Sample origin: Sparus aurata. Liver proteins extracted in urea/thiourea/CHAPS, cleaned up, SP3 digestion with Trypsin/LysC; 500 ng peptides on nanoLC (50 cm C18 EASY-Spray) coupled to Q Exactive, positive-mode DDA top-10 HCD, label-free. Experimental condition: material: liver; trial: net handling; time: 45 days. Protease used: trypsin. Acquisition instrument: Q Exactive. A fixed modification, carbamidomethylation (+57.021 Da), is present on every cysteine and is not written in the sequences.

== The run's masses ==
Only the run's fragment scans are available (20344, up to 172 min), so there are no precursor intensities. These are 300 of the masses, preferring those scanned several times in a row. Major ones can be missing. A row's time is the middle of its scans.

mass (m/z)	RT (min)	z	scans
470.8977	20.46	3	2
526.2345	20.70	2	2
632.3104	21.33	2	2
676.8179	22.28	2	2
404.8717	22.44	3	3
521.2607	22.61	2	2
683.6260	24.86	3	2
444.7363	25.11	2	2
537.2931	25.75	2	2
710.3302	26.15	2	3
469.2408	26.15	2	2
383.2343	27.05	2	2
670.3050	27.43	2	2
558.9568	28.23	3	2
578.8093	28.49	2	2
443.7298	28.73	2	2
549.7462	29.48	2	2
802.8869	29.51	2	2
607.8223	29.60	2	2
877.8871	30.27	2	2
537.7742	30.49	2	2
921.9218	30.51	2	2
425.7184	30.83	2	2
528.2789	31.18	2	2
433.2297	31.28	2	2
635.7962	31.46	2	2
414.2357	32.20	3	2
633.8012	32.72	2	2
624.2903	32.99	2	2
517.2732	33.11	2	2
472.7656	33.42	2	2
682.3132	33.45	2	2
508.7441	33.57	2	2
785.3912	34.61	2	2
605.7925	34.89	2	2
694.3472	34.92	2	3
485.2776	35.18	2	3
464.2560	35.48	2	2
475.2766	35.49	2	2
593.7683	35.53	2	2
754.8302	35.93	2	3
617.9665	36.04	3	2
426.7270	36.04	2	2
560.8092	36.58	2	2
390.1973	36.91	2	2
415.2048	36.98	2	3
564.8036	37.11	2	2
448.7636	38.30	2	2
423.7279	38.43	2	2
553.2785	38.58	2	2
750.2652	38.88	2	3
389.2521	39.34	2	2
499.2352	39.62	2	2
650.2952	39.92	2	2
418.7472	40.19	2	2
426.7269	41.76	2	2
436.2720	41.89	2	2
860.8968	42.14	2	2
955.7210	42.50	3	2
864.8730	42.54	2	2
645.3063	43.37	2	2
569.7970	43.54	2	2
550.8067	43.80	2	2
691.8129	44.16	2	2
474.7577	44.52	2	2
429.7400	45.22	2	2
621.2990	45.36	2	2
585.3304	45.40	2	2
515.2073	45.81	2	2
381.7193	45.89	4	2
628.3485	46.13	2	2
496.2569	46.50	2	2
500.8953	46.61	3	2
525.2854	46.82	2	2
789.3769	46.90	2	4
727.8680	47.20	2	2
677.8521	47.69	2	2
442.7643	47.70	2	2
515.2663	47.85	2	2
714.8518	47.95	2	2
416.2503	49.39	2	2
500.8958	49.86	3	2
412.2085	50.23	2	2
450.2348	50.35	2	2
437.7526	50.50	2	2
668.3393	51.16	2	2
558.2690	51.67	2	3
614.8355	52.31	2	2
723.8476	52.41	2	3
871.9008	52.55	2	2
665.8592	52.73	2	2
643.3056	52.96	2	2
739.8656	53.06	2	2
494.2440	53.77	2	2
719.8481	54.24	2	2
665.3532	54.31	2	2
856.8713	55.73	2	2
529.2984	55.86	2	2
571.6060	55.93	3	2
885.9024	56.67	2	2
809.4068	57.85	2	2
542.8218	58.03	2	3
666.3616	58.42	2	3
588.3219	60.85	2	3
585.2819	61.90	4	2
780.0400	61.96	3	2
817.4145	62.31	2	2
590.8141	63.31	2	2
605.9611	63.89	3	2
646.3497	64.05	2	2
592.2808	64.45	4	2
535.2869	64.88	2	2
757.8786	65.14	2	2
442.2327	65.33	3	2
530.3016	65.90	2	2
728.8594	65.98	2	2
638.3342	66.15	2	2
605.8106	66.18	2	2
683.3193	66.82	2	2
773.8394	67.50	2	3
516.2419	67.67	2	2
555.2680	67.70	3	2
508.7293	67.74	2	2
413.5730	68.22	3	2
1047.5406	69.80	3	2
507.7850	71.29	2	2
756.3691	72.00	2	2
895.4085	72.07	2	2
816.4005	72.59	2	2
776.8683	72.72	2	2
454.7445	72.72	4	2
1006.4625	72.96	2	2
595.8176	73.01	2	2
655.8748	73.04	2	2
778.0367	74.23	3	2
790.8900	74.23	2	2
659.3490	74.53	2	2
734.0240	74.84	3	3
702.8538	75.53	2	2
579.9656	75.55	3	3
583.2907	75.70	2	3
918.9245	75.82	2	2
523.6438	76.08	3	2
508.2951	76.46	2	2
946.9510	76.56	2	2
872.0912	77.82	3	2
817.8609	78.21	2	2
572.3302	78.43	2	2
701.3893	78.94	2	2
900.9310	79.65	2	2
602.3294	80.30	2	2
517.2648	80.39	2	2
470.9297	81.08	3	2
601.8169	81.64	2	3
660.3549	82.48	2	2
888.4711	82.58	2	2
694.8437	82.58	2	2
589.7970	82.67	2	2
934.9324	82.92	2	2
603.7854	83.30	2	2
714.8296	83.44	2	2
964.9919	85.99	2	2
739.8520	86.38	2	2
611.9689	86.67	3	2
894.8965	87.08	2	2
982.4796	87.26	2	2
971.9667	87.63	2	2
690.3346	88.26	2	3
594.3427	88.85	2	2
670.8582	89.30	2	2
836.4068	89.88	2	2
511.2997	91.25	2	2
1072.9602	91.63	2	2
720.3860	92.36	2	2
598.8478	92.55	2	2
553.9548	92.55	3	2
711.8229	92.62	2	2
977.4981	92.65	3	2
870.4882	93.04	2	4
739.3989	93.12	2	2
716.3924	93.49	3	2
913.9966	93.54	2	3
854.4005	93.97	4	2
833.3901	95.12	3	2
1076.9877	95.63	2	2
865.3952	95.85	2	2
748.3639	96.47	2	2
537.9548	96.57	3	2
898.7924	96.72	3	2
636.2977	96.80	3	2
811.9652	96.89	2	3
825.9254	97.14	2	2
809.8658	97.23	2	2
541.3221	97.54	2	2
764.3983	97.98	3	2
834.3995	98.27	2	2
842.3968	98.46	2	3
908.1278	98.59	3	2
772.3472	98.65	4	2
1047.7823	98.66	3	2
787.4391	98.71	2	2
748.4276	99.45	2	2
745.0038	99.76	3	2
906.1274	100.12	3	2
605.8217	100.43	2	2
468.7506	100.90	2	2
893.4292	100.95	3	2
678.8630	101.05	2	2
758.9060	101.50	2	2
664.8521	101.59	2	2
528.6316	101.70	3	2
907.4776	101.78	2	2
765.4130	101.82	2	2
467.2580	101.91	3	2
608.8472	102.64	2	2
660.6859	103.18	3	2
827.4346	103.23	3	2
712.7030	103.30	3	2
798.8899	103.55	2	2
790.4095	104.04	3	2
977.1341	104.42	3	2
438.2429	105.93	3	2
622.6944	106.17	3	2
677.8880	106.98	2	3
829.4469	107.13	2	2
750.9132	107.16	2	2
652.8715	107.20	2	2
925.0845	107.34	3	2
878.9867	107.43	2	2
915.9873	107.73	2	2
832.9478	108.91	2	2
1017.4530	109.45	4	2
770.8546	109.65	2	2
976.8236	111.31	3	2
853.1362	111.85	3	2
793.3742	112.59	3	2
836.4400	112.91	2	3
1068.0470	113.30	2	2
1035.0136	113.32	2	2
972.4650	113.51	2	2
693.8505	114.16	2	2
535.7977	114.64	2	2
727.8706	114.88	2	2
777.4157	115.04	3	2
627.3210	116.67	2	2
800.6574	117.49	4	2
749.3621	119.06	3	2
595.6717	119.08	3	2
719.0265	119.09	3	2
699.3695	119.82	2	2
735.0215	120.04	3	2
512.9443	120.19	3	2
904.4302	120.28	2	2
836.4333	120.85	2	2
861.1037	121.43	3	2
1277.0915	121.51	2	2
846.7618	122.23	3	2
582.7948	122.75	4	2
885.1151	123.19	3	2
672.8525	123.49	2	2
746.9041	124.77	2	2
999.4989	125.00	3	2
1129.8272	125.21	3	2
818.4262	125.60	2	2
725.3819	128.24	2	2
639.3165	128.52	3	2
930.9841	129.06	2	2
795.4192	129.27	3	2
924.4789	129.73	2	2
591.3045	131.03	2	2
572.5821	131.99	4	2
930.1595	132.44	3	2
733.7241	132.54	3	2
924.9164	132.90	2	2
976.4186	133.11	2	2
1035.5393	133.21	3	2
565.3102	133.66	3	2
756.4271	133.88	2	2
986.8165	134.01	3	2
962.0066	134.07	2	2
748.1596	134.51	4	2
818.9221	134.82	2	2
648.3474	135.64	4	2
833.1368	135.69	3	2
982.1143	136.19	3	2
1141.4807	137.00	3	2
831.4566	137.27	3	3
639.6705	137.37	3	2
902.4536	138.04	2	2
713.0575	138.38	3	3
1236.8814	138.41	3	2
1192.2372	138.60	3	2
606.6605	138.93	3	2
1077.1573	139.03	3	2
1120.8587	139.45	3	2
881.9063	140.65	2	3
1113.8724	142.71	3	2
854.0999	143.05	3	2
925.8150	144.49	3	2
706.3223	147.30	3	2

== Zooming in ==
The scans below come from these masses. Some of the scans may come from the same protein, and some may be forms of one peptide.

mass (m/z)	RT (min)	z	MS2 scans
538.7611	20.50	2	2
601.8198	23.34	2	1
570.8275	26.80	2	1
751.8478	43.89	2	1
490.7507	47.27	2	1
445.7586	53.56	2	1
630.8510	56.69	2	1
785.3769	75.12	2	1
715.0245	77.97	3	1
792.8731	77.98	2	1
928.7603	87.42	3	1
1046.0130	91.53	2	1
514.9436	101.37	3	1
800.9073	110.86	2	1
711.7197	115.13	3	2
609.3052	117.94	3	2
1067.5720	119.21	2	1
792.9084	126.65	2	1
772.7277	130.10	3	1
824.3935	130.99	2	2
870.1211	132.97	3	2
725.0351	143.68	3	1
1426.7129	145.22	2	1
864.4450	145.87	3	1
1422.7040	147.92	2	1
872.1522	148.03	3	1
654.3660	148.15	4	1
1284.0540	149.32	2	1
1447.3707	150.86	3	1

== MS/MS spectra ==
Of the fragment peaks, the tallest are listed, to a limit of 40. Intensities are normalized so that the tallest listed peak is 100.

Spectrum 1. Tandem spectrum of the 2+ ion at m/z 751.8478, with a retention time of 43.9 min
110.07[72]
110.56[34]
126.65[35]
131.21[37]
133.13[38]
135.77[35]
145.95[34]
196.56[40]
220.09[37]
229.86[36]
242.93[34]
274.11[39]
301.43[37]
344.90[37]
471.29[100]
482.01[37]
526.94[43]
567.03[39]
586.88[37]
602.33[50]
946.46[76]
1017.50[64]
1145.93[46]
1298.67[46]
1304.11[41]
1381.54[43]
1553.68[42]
Top hit: GGQDGAAASGEMPNLK
Match confidence: high, 90%
Runners-up: none found
Annotation: {"y4": 471.29, "y5": 602.33, "y9": 946.46, "y10": 1017.50}

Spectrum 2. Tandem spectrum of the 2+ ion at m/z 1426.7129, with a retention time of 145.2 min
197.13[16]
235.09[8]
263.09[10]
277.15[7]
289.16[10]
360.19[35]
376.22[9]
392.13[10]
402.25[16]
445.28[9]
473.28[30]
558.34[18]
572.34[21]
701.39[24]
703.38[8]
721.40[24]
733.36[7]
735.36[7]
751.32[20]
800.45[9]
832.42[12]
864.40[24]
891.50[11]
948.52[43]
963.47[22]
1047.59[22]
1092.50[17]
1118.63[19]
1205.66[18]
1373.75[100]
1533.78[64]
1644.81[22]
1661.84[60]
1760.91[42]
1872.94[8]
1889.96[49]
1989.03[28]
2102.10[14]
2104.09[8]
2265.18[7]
Top hit: MMEPVYLVEVQCPASAVGGIYGVLNR
Match confidence: very high, 99%
Runners-up: none found
Annotation: {"int PV": 197.13, "a2": 235.09, "b2": 263.09, "int YL": 277.15, "y2": 289.16, "int PVY": 360.19, "int VYL": 376.22, "b3": 392.13, "y3": 402.25, "int PVYL": 473.28, "y5": 558.34, "int PVYLV": 572.34, "int PVYLVE": 701.39, "y6": 721.40, "b6": 751.32, "b7": 864.40, "y8": 891.50, "y9": 948.52, "b8": 963.47, "y10": 1047.59, "b9": 1092.50, "y11": 1118.63, "y12": 1205.66, "y14": 1373.75, "y15": 1533.78, "y16-NH3": 1644.81, "y16": 1661.84, "y17": 1760.91, "y18-NH3": 1872.94, "y18": 1889.96, "y19": 1989.03, "y20": 2102.10, "y21": 2265.18}

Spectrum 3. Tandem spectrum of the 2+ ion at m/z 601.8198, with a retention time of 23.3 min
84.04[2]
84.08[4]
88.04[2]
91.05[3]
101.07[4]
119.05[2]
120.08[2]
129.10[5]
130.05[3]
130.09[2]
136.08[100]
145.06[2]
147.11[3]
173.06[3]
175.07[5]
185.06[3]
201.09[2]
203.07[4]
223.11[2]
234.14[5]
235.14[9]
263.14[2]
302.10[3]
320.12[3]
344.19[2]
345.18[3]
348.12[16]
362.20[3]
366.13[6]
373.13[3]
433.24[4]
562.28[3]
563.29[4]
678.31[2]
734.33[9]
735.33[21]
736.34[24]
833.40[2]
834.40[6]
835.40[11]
Top hit: no reliable match

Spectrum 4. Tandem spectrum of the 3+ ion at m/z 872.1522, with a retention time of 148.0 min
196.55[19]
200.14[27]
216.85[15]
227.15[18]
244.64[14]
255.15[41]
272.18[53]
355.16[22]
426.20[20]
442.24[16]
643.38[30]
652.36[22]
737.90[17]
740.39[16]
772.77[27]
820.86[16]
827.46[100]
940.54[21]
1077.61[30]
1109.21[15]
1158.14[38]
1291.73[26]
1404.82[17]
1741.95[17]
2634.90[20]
Top hit: WLPAGEALLQMITIHLPSPVTAQK
Match confidence: high, 90%
Runners-up: none found
Annotation: {"a2": 272.18, "int PAGE": 355.16, "int PAGEA": 426.20, "y6": 643.38, "y8": 827.46, "y9": 940.54, "y10": 1077.61, "y22(2+)": 1158.14, "y12": 1291.73, "y13": 1404.82}

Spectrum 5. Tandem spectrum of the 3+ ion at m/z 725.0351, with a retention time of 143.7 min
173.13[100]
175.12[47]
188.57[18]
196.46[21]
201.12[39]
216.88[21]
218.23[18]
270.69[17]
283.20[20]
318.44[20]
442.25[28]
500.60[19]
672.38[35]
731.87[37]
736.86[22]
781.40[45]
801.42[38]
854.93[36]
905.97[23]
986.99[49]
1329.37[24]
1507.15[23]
Top hit: TVYTFVGSPEAVVEGALNAAR + a sodium ion in place of a proton (+21.982 Da) (site open)
Match confidence: low, 40%
Runners-up: none found
Annotation: {"a2": 173.13, "y1": 175.12, "b2": 201.12, "y7": 672.38, "y15(2+)": 731.87, "y16(2+)": 781.40, "y8": 801.42, "y17(2+)": 854.93, "y19(2+)": 986.99}

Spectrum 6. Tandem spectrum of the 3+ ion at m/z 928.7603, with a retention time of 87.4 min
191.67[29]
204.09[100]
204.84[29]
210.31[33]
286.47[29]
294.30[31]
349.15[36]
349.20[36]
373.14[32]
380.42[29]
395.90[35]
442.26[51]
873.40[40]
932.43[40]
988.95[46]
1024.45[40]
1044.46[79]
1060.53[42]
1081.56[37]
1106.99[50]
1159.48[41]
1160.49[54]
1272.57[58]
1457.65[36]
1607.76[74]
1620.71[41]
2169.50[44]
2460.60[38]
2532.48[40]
Top hit: no peptide assigned

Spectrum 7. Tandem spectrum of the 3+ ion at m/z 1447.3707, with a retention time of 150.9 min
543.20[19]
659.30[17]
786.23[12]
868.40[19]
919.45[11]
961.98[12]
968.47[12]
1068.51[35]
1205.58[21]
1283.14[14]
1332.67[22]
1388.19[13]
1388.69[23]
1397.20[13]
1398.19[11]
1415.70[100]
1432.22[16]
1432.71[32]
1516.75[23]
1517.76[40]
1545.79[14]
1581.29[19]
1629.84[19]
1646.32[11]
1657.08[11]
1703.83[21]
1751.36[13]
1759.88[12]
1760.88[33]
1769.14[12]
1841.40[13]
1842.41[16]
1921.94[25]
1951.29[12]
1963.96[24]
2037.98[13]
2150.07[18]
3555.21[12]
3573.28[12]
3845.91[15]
Top hit: VQGMGWYLDEANLAQVSTNILDYELTPLHTVYQEICR
Match confidence: high, 90%
Runners-up: none found
Annotation: {"b6": 659.30, "y6": 868.40, "y8": 1068.51, "y9": 1205.58, "y21(2+)": 1283.14, "y22(2+)": 1332.67, "y23-NH3(2+)": 1388.19, "y23-NH3(2+)+i": 1388.69, "y11": 1415.70, "y24(2+)": 1432.22, "y24(2+)+i": 1432.71, "y12": 1516.75, "y12+i": 1517.76, "y26(2+)": 1545.79, "y27(2+)": 1581.29, "y13": 1629.84, "y30-NH3(2+)": 1751.36, "y30(2+)": 1759.88, "y31(2+)": 1841.40, "y15": 1921.94, "y17": 2150.07}

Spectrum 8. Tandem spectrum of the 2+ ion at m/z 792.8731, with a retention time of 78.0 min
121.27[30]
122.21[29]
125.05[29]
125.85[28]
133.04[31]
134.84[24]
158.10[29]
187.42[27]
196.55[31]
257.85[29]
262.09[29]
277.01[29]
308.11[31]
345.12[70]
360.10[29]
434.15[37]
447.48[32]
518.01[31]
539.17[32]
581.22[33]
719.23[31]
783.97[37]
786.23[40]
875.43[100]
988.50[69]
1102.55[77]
Top hit: CTTYALPCTADLAK
Match confidence: low, 60%
Runners-up: none found
Annotation: {"a1": 133.04, "b2": 262.09, "b3-H2O": 345.12, "y8": 875.43, "y9": 988.50}

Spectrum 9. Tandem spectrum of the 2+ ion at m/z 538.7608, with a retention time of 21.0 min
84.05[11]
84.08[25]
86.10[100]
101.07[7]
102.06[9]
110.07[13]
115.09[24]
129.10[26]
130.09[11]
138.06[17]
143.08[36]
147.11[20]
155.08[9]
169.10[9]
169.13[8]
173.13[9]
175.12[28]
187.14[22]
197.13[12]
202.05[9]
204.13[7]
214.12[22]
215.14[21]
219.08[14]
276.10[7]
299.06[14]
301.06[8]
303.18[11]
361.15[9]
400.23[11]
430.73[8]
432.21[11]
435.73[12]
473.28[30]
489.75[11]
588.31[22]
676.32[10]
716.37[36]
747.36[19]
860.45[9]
Top hit: AAAM[Oxidation]QDGLQR
Match confidence: very high, 99%
Runners-up: none found
Annotation: {"imm. Q-NH3": 84.05, "imm. L/I": 86.10, "imm. Q": 101.07, "a2": 115.09, "b2": 143.08, "y1": 175.12, "b3": 214.12, "int AM[Oxidation]": 219.08, "int M[Oxidation]Q": 276.10, "y2": 303.18, "b4": 361.15, "y7(2+)": 432.21, "y4": 473.28, "y5": 588.31, "y6": 716.37}

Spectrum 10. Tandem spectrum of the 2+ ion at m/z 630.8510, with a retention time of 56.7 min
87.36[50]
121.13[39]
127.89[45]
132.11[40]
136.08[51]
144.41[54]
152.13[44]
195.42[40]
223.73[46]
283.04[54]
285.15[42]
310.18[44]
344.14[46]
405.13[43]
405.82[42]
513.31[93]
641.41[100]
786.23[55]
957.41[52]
Top hit: DDLYLKPIQR
Match confidence: high, 90%
Runners-up: none found
Annotation: {"imm. Y": 136.08, "b3": 344.14, "y4": 513.31, "y5": 641.41}

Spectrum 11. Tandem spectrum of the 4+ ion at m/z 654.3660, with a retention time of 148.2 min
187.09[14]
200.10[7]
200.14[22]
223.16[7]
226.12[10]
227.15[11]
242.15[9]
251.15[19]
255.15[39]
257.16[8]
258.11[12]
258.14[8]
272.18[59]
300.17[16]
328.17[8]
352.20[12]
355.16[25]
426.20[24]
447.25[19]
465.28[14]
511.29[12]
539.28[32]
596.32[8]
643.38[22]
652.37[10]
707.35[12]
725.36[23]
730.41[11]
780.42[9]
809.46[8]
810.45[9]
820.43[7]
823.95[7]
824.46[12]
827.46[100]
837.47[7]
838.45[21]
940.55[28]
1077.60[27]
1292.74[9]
Same neutral mass as scan 4, in a different charge state and at about the same time. Shared peaks include that scan's y6, y8, y9 and y10.
Top hit: WLPAGEALLQMITIHLPSPVTAQK
Match confidence: high, 90%
Runners-up: none found
Annotation: {"int AQ": 200.10, "int IH-CO": 223.16, "int PAG": 226.12, "int LQ": 242.15, "int IH": 251.15, "y2-H2O": 257.16, "int AGE": 258.11, "y2-NH3": 258.14, "a2": 272.18, "b2": 300.17, "int TIH": 352.20, "int PAGE": 355.16, "int PAGEA": 426.20, "y4": 447.25, "int ITIH": 465.28, "int PAGEAL": 539.28, "y6": 643.38, "b7-H2O": 707.35, "b7": 725.36, "y7": 730.41, "y8-H2O": 809.46, "a8": 810.45, "b8-H2O": 820.43, "y15-NH3(2+)": 823.95, "y15-NH3(2+)+i": 824.46, "y8": 827.46, "b8": 838.45, "y9": 940.55, "y10": 1077.60}

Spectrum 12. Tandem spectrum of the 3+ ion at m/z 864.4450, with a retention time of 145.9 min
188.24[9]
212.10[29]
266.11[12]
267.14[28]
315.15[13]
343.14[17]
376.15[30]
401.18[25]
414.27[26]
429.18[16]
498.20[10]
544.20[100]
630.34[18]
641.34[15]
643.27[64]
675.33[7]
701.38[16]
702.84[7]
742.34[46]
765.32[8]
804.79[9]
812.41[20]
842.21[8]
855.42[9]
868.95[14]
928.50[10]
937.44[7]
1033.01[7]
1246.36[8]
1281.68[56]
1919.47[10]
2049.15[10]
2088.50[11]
Top hit: [Gln->pyro-Glu]-QGPYDVVLLPGGMPGAQNLAESPAVK
Match confidence: high, 90%
Runners-up: none found
Annotation: {"int PGG": 212.10, "b3": 266.11, "int PGGM": 343.14, "int PYD": 376.15, "a4": 401.18, "y4": 414.27, "b4": 429.18, "b5": 544.20, "y6": 630.34, "y13(2+)": 641.34, "b6": 643.27, "y7": 701.38, "b7": 742.34, "y17(2+)": 812.41, "b8": 855.42, "y18(2+)": 868.95, "y9": 928.50, "y13": 1281.68}

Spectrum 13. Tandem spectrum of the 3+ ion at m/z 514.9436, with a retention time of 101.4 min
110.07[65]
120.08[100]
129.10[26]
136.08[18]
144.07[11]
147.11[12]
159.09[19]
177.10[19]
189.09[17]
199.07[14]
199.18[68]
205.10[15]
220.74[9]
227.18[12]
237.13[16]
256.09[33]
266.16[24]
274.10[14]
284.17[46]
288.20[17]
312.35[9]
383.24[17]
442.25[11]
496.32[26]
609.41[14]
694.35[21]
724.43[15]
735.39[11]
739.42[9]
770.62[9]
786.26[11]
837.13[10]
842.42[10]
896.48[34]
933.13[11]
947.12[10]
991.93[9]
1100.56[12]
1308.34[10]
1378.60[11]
Top hit: LLDTGFGDDLLVHK
Match confidence: very high, 99%
Runners-up: none found
Annotation: {"imm. H": 110.07, "imm. F": 120.08, "y1-H2O": 129.10, "y1": 147.11, "int GF-CO": 177.10, "a2": 199.18, "int GF": 205.10, "b2": 227.18, "int VH": 237.13, "int DTG-H2O": 256.09, "y2-H2O": 266.16, "int DTG": 274.10, "y2": 284.17, "y3": 383.24, "y4": 496.32, "y5": 609.41, "y6": 724.43, "y8": 896.48, "y10": 1100.56}

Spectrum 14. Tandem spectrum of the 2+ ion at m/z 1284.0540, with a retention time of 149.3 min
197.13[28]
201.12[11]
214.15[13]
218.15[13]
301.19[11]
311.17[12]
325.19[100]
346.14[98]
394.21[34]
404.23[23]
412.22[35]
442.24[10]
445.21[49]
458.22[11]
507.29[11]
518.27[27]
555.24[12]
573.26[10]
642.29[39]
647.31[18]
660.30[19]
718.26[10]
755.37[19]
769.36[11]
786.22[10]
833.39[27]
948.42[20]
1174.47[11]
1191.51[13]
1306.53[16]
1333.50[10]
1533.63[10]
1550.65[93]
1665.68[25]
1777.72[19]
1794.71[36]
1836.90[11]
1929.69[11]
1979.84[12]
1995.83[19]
Top hit: [Formyl]-GYPVQSIEDPFDQDDWENWAK
Match confidence: high, 90%
Runners-up: none found
Annotation: {"int PV": 197.13, "y2-NH3": 201.12, "y2": 218.15, "int PVQ": 325.19, "b3": 346.14, "y3": 404.23, "int PVQS": 412.22, "b4": 445.21, "int QSIE": 458.22, "y4": 518.27, "b6-H2O": 642.29, "y5": 647.31, "b6": 660.30, "int PFDQDD": 718.26, "b7-H2O": 755.37, "y6": 833.39, "y7": 948.42, "y9-NH3": 1174.47, "y9": 1191.51, "y10": 1306.53, "y12-NH3": 1533.63, "y12": 1550.65, "y13": 1665.68, "y14": 1794.71}

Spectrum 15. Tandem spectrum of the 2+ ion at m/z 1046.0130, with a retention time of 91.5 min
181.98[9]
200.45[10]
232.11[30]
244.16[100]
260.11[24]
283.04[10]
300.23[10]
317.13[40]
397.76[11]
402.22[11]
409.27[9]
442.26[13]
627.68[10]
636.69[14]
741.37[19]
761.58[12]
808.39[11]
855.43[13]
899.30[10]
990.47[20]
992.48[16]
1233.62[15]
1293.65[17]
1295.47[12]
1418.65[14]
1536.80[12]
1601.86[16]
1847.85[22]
Top hit: CVGIAEIDGAIHNPDGIDPK
Match confidence: high, 90%
Runners-up: none found
Annotation: {"a2": 232.11, "y2": 244.16, "b2": 260.11, "b3": 317.13, "y7": 741.37, "y9": 992.48, "y12": 1233.62, "b18": 1847.85}

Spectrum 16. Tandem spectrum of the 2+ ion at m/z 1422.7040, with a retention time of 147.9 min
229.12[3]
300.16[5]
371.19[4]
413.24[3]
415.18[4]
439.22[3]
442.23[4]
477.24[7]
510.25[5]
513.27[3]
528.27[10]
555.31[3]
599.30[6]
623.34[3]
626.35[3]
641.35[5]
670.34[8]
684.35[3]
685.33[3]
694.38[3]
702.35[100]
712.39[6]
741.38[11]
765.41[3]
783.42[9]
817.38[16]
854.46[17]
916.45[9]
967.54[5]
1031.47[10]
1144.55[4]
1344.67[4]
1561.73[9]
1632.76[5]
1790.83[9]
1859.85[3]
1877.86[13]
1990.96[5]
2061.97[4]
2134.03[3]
Top hit: EVIDAIAAAISGTAGCSLLDVDPGASTNR
Match confidence: very high, 99%
Runners-up: none found
Annotation: {"b2": 229.12, "int IDA": 300.16, "int DAIA": 371.19, "int IDAI": 413.24, "b4-H2O": 439.22, "y4": 477.24, "b5-H2O": 510.25, "b5": 528.27, "b6-H2O": 623.34, "b6": 641.35, "y7-H2O": 684.35, "y7-NH3": 685.33, "b7-H2O": 694.38, "y7": 702.35, "b7": 712.39, "b8-H2O": 765.41, "b8": 783.42, "y8": 817.38, "b9": 854.46, "y9": 916.45, "b10": 967.54, "y10": 1031.47, "y11": 1144.55, "y13": 1344.67, "y15": 1561.73, "y16": 1632.76, "y18": 1790.83, "y19-H2O": 1859.85, "y19": 1877.86, "y20": 1990.96, "y21": 2061.97}

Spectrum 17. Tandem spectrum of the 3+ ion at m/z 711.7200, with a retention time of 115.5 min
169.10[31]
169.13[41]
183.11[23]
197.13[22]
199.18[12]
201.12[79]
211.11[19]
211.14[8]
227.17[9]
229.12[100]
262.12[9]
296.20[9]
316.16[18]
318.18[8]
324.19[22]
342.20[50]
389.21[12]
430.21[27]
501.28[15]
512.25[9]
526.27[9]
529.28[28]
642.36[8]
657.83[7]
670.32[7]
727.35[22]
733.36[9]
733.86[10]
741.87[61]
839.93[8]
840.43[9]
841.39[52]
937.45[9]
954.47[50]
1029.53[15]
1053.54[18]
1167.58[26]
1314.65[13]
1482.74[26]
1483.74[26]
Top hit: EVILPVPAFNVINGGSHAGNK
Match confidence: very high, 99%
Runners-up: none found
Annotation: {"int PA": 169.10, "int PV-CO": 169.13, "int PV": 197.13, "int IL-CO": 199.18, "a2": 201.12, "b2-H2O": 211.11, "int LP": 211.14, "int IL": 227.17, "b2": 229.12, "int FN": 262.12, "int PAF": 316.16, "y3": 318.18, "b3-H2O": 324.19, "b3": 342.20, "y4": 389.21, "int PAFN": 430.21, "y5": 526.27, "int PAFNV": 529.28, "int PAFNVI": 642.36, "y13(2+)": 657.83, "y7": 670.32, "y8": 727.35, "y15-NH3(2+)": 733.36, "y15-NH3(2+)+i": 733.86, "y15(2+)": 741.87, "y17(2+)": 839.93, "y17(2+)+i": 840.43, "y9": 841.39, "y10-NH3": 937.45, "y10": 954.47, "y11": 1053.54, "y12": 1167.58, "y13": 1314.65, "y15": 1482.74, "y15+i": 1483.74}

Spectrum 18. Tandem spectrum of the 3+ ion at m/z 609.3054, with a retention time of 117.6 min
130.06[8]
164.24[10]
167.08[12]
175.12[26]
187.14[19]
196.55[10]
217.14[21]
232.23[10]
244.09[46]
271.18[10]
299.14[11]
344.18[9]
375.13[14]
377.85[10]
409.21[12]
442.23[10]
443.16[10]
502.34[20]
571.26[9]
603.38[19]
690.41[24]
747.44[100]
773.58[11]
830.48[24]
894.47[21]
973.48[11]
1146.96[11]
Top hit: GGEMIETLTM[Oxidation]GSTTLIR
Match confidence: very high, 99%
Runners-up: none found
Annotation: {"y1": 175.12, "b3": 244.09, "y2-NH3": 271.18, "int IET": 344.18, "b4": 375.13, "y4": 502.34, "y5": 603.38, "y6": 690.41, "y7": 747.44, "y8-CH4SO": 830.48, "y8": 894.47}

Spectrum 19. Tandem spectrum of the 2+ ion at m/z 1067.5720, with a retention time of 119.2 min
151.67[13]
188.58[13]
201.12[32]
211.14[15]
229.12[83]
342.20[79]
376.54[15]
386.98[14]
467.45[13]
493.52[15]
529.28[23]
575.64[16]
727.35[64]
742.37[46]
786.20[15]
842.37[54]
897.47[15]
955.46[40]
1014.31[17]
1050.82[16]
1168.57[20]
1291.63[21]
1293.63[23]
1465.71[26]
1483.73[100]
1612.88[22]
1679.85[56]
Compared with scan 17, the neutral mass is about 0.99 Da heavier. Recurring here: that scan's b2, b3 and y8. Moved by the same mass, divided by the ion's charge: scan 17's y9 to 842.37, y10 to 955.46, y12 to 1168.57, y15 to 1483.73, y15(2+) to 742.37.
Top hit: EVILPVPAFNVIN[Deamidated]GGSHAGNK
Match confidence: high, 90%
Runners-up: none found
Annotation: {"a2": 201.12, "int LP": 211.14, "b2": 229.12, "b3": 342.20, "int PAFNV": 529.28, "y8": 727.35, "y15(2+)": 742.37, "y9": 842.37, "y10": 955.46, "y12": 1168.57, "y15-H2O": 1465.71, "y15": 1483.73, "y17": 1679.85}

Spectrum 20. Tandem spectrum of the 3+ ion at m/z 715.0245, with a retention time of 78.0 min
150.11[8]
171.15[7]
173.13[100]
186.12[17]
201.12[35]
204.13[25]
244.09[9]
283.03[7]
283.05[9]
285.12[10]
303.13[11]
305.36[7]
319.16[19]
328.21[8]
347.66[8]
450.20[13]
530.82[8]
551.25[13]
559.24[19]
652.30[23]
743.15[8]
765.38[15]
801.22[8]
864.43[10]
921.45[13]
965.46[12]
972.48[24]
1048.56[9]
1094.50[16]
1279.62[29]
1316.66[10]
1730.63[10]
Top hit: TVTNSFTIGKEAEITTMDGK
Match confidence: very high, 99%
Runners-up: none found
Annotation: {"a2": 173.13, "y2-H2O": 186.12, "b2": 201.12, "y2": 204.13, "int TNS-H2O": 285.12, "int TNS": 303.13, "y3": 319.16, "y4": 450.20, "y5": 551.25, "y6": 652.30, "y7": 765.38, "y17(2+)": 921.45, "y9": 965.46, "y10": 1094.50, "y12": 1279.62}

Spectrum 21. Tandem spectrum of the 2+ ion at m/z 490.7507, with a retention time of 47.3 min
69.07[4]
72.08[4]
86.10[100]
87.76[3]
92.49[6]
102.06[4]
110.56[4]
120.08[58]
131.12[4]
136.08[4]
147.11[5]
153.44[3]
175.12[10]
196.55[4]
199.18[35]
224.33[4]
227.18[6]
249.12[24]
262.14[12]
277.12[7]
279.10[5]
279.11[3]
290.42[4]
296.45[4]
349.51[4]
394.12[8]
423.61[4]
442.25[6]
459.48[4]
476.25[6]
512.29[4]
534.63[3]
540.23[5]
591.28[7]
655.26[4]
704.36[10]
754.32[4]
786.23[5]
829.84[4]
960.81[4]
Top hit: ILVDYDDK
Match confidence: very high, 99%
Runners-up: none found
Annotation: {"imm. V": 72.08, "imm. L/I": 86.10, "imm. Y": 136.08, "y1": 147.11, "a2": 199.18, "b2": 227.18, "y2": 262.14, "int DY": 279.10, "int DYD": 394.12, "y4": 540.23, "y5": 655.26, "y6": 754.32}

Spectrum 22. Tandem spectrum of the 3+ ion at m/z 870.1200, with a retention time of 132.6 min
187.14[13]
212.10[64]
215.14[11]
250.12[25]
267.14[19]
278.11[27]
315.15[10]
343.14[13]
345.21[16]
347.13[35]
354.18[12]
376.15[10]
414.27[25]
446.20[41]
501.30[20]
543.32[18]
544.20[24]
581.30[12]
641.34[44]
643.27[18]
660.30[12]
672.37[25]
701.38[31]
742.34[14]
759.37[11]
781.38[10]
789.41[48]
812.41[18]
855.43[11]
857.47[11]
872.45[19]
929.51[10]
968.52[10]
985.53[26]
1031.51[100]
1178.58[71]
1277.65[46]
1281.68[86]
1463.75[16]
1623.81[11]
Relative to scan 12, this peptide measures about 17.03 Da heavier. Recurring here: scan 12's y4, y7, y13, y13(2+) and y17(2+). Moved by the same mass: that scan's b4 to 446.20, b6 to 660.30, b7 to 759.37, b8 to 872.45.
Top hit: QGPYDVVLLPGGMPGAQNLAESPAVK
Match confidence: high, 90%
Runners-up: none found
Annotation: {"int PGG": 212.10, "int PGGM": 343.14, "int PGAQ": 354.18, "int PYD": 376.15, "y4": 414.27, "b4": 446.20, "y5": 501.30, "b5-NH3": 544.20, "int PGAQNL": 581.30, "y13(2+)": 641.34, "b6-NH3": 643.27, "b6": 660.30, "y7": 701.38, "b7-NH3": 742.34, "b7": 759.37, "y17(2+)": 812.41, "b8-NH3": 855.43, "b8": 872.45, "b9": 985.53, "y13": 1281.68, "y17": 1623.81}

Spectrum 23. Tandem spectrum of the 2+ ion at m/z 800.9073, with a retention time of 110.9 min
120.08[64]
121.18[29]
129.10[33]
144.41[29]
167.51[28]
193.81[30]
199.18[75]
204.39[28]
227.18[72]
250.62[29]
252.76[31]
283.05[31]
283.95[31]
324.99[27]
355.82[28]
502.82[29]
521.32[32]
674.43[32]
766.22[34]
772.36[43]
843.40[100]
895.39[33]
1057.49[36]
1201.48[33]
Top hit: IIIGM[Oxidation]DVAASEFYR
Match confidence: high, 90%
Runners-up: none found
Annotation: {"imm. F": 120.08, "a2": 199.18, "b2": 227.18, "y6": 772.36, "y7": 843.40, "y9": 1057.49}

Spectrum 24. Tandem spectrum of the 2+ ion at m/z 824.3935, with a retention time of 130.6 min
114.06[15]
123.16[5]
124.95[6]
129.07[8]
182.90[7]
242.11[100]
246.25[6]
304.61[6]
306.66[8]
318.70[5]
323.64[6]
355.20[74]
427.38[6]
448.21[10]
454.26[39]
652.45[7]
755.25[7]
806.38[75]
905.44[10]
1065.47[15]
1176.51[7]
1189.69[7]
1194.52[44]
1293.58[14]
Top hit: [Acetyl]-AQLVECVPNFSEGR
Match confidence: very high, 99%
Runners-up: none found
Annotation: {"b1": 114.06, "b2": 242.11, "b3": 355.20, "y4": 448.21, "b4": 454.26, "y7": 806.38, "y8": 905.44, "y9": 1065.47, "y10-H2O": 1176.51, "y10": 1194.52, "y11": 1293.58}

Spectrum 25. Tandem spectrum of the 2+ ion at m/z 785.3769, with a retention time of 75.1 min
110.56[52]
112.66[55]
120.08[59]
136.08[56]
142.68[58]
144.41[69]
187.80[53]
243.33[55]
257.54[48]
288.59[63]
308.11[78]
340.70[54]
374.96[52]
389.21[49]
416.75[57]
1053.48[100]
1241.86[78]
Top hit: LWGDRYFDQANGK
Match confidence: low, 60%
Runners-up: none found
Annotation: {"imm. F": 120.08, "imm. Y": 136.08, "y4": 389.21, "b8": 1053.48}

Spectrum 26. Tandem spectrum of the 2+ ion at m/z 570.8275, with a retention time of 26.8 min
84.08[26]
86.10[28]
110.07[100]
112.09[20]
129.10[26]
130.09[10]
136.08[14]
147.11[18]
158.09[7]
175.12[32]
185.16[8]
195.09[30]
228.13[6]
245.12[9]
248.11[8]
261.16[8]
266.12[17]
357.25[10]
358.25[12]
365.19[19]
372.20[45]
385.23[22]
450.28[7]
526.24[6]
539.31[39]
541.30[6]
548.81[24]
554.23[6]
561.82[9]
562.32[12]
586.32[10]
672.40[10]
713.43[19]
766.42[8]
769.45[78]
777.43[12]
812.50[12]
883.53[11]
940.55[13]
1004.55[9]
Top hit: TNRPPISISR
Match confidence: high, 90%
Runners-up: none found
Annotation: {"imm. L/I": 86.10, "imm. R-NH3": 112.09, "y1-NH3": 158.09, "y1": 175.12, "y2-NH3": 245.12, "b3": 372.20, "y7(2+)": 385.23, "prec-H2O(2+)": 561.82, "prec-NH3(2+)": 562.32, "y6": 672.40, "b7": 766.42, "y7": 769.45}
Likely interfering peptide: HGAVIM[Oxidation]TGIAR (2+, m/z 571.31): b2 195.09, b3 266.12, b4 365.19, y7 777.43, y10 1004.55

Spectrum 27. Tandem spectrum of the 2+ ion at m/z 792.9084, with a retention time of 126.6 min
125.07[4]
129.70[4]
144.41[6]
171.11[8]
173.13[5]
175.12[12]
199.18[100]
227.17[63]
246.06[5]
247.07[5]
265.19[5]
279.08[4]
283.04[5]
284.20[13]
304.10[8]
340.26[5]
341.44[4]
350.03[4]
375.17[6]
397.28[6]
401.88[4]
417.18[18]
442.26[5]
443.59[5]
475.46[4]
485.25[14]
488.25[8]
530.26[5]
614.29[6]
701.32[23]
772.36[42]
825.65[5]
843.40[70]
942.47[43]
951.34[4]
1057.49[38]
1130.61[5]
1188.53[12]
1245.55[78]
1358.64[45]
Against scan 23, the neutral mass is about 16.00 Da lighter. Shared peaks include scan 23's b2, y6, y7 and y9.
Top hit: IIIGMDVAASEFYR
Match confidence: very high, 99%
Runners-up: none found
Annotation: {"int IG": 171.11, "y1": 175.12, "a2": 199.18, "b2": 227.17, "int MD": 247.07, "int IIG": 284.20, "int GMD": 304.10, "b3": 340.26, "b4": 397.28, "int IGMD": 417.18, "y3": 485.25, "y4": 614.29, "y5": 701.32, "y6": 772.36, "y7": 843.40, "y8": 942.47, "y9": 1057.49, "y10": 1188.53, "y11": 1245.55, "y12": 1358.64}

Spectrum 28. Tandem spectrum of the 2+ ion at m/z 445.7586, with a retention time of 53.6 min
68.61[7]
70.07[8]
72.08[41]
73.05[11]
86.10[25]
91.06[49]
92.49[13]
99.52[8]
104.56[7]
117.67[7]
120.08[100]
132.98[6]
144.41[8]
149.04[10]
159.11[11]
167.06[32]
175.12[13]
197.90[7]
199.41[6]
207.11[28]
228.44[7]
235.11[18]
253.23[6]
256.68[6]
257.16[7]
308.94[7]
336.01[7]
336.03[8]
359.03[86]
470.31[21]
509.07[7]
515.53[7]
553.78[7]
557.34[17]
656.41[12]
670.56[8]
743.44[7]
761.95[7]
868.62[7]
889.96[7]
Top hit: FSVSPVVR
Match confidence: very high, 99%
Runners-up: none found
Annotation: {"imm. P": 70.07, "imm. V": 72.08, "imm. F": 120.08, "y1": 175.12, "a2": 207.11, "b2": 235.11, "y2-NH3": 257.16, "y4": 470.31, "y5": 557.34, "y6": 656.41, "y7": 743.44}

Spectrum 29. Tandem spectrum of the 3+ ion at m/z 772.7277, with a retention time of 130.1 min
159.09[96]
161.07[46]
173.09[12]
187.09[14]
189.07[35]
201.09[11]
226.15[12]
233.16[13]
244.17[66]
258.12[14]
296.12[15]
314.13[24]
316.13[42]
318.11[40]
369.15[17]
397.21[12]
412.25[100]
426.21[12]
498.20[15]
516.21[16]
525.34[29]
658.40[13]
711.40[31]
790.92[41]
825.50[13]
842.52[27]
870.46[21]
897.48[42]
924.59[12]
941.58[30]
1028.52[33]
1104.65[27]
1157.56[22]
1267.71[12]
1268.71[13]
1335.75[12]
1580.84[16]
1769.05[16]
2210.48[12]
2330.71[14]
Top hit: GMEFLSAPDTYYVALRQNLK
Match confidence: high, 90%
Runners-up: none found
Annotation: {"a2": 161.07, "b2": 189.07, "int PDT-H2O": 296.12, "int PDT": 314.13, "b3": 318.11, "y5": 658.40, "y13(2+)": 790.92, "y7-NH3": 825.50, "y7": 842.52, "y8": 941.58, "y9": 1104.65, "y10": 1267.71, "y10+i": 1268.71, "y13": 1580.84}

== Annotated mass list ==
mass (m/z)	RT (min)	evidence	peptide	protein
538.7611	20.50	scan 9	AAAM[Oxidation]QDGLQR	FTCD
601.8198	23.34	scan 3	not assigned	-
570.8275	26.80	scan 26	TNRPPISISR	RPL18
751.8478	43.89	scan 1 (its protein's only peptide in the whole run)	GGQDGAAASGEMPNLK	PREB (rests on one peptide)
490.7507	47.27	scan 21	ILVDYDDK	hpda
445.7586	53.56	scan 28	FSVSPVVR	EEF2
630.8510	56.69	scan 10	DDLYLKPIQR	EEF2
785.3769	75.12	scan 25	LWGDRYFDQANGK (uncertain)	EEF2, if the peptide is right
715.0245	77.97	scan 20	TVTNSFTIGKEAEITTMDGK	Fatty acid-binding protein, liver-type (Q4QY75)
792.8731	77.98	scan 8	CTTYALPCTADLAK (uncertain)	SEC24D, if the peptide is right
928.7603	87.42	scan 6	not assigned	-
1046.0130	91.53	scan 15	CVGIAEIDGAIHNPDGIDPK	GLUD2
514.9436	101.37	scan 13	LLDTGFGDDLLVHK	stbd1
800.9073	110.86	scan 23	IIIGM[Oxidation]DVAASEFYR	ENO3
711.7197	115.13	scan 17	EVILPVPAFNVINGGSHAGNK	ENO3
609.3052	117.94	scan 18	GGEMIETLTM[Oxidation]GSTTLIR	Fatty acid-binding protein, liver-type (Q4QY75)
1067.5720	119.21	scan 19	EVILPVPAFNVIN[Deamidated]GGSHAGNK	ENO3
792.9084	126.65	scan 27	IIIGMDVAASEFYR	ENO3
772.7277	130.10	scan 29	GMEFLSAPDTYYVALRQNLK	hpda
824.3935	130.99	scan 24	[Acetyl]-AQLVECVPNFSEGR	FTCD
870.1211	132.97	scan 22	QGPYDVVLLPGGMPGAQNLAESPAVK	PARK7
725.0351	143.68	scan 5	TVYTFVGSPEAVVEGALNAAR with a sodium ion in place of a proton (+21.982 Da); the site is not settled (only a guess)	FTCD, if the peptide is right
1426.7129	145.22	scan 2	MMEPVYLVEVQCPASAVGGIYGVLNR	EEF2
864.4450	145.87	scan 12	[Gln->pyro-Glu]-QGPYDVVLLPGGMPGAQNLAESPAVK	PARK7
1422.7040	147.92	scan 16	EVIDAIAAAISGTAGCSLLDVDPGASTNR	FTCD
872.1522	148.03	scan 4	WLPAGEALLQMITIHLPSPVTAQK	EEF2
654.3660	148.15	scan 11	WLPAGEALLQMITIHLPSPVTAQK	EEF2
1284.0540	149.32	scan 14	[Formyl]-GYPVQSIEDPFDQDDWENWAK	ENO3
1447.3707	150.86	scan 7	VQGMGWYLDEANLAQVSTNILDYELTPLHTVYQEICR	FTCD

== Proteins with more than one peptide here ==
- Scans 2, 4, 10, 11 and 28: 4 peptides of Elongation factor 2 (EEF2, A0A671UK57). These scans cover residues 345-368, 442-451, 501-508 and 742-767 of its 860 residues. Scan 25 may belong here too.
- Scans 7, 9, 16 and 24: 4 peptides of Formimidoyltransferase-cyclodeaminase (FTCD, A0A671YZ77). These scans cover residues 2-15, 18-46, 219-255 and 436-445 of its 539 residues. Scan 5 may belong here too.
- Scans 14, 17, 19, 23 and 27: 3 peptides of Beta-enolase (ENO3, A0A671TWN1). These scans cover residues 70-90, 168-181 and 214-234 of its 362 residues.
- Scans 18 and 20: 2 peptides of Fatty acid-binding protein, liver-type (Q4QY75). These scans cover residues 58-77 and 105-121 of its 126 residues.
- Scans 21 and 29: 2 peptides of 4-hydroxyphenylpyruvate dioxygenase (hpda, A0A671TRB6). These scans cover residues 286-305 and 323-330 of its 395 residues.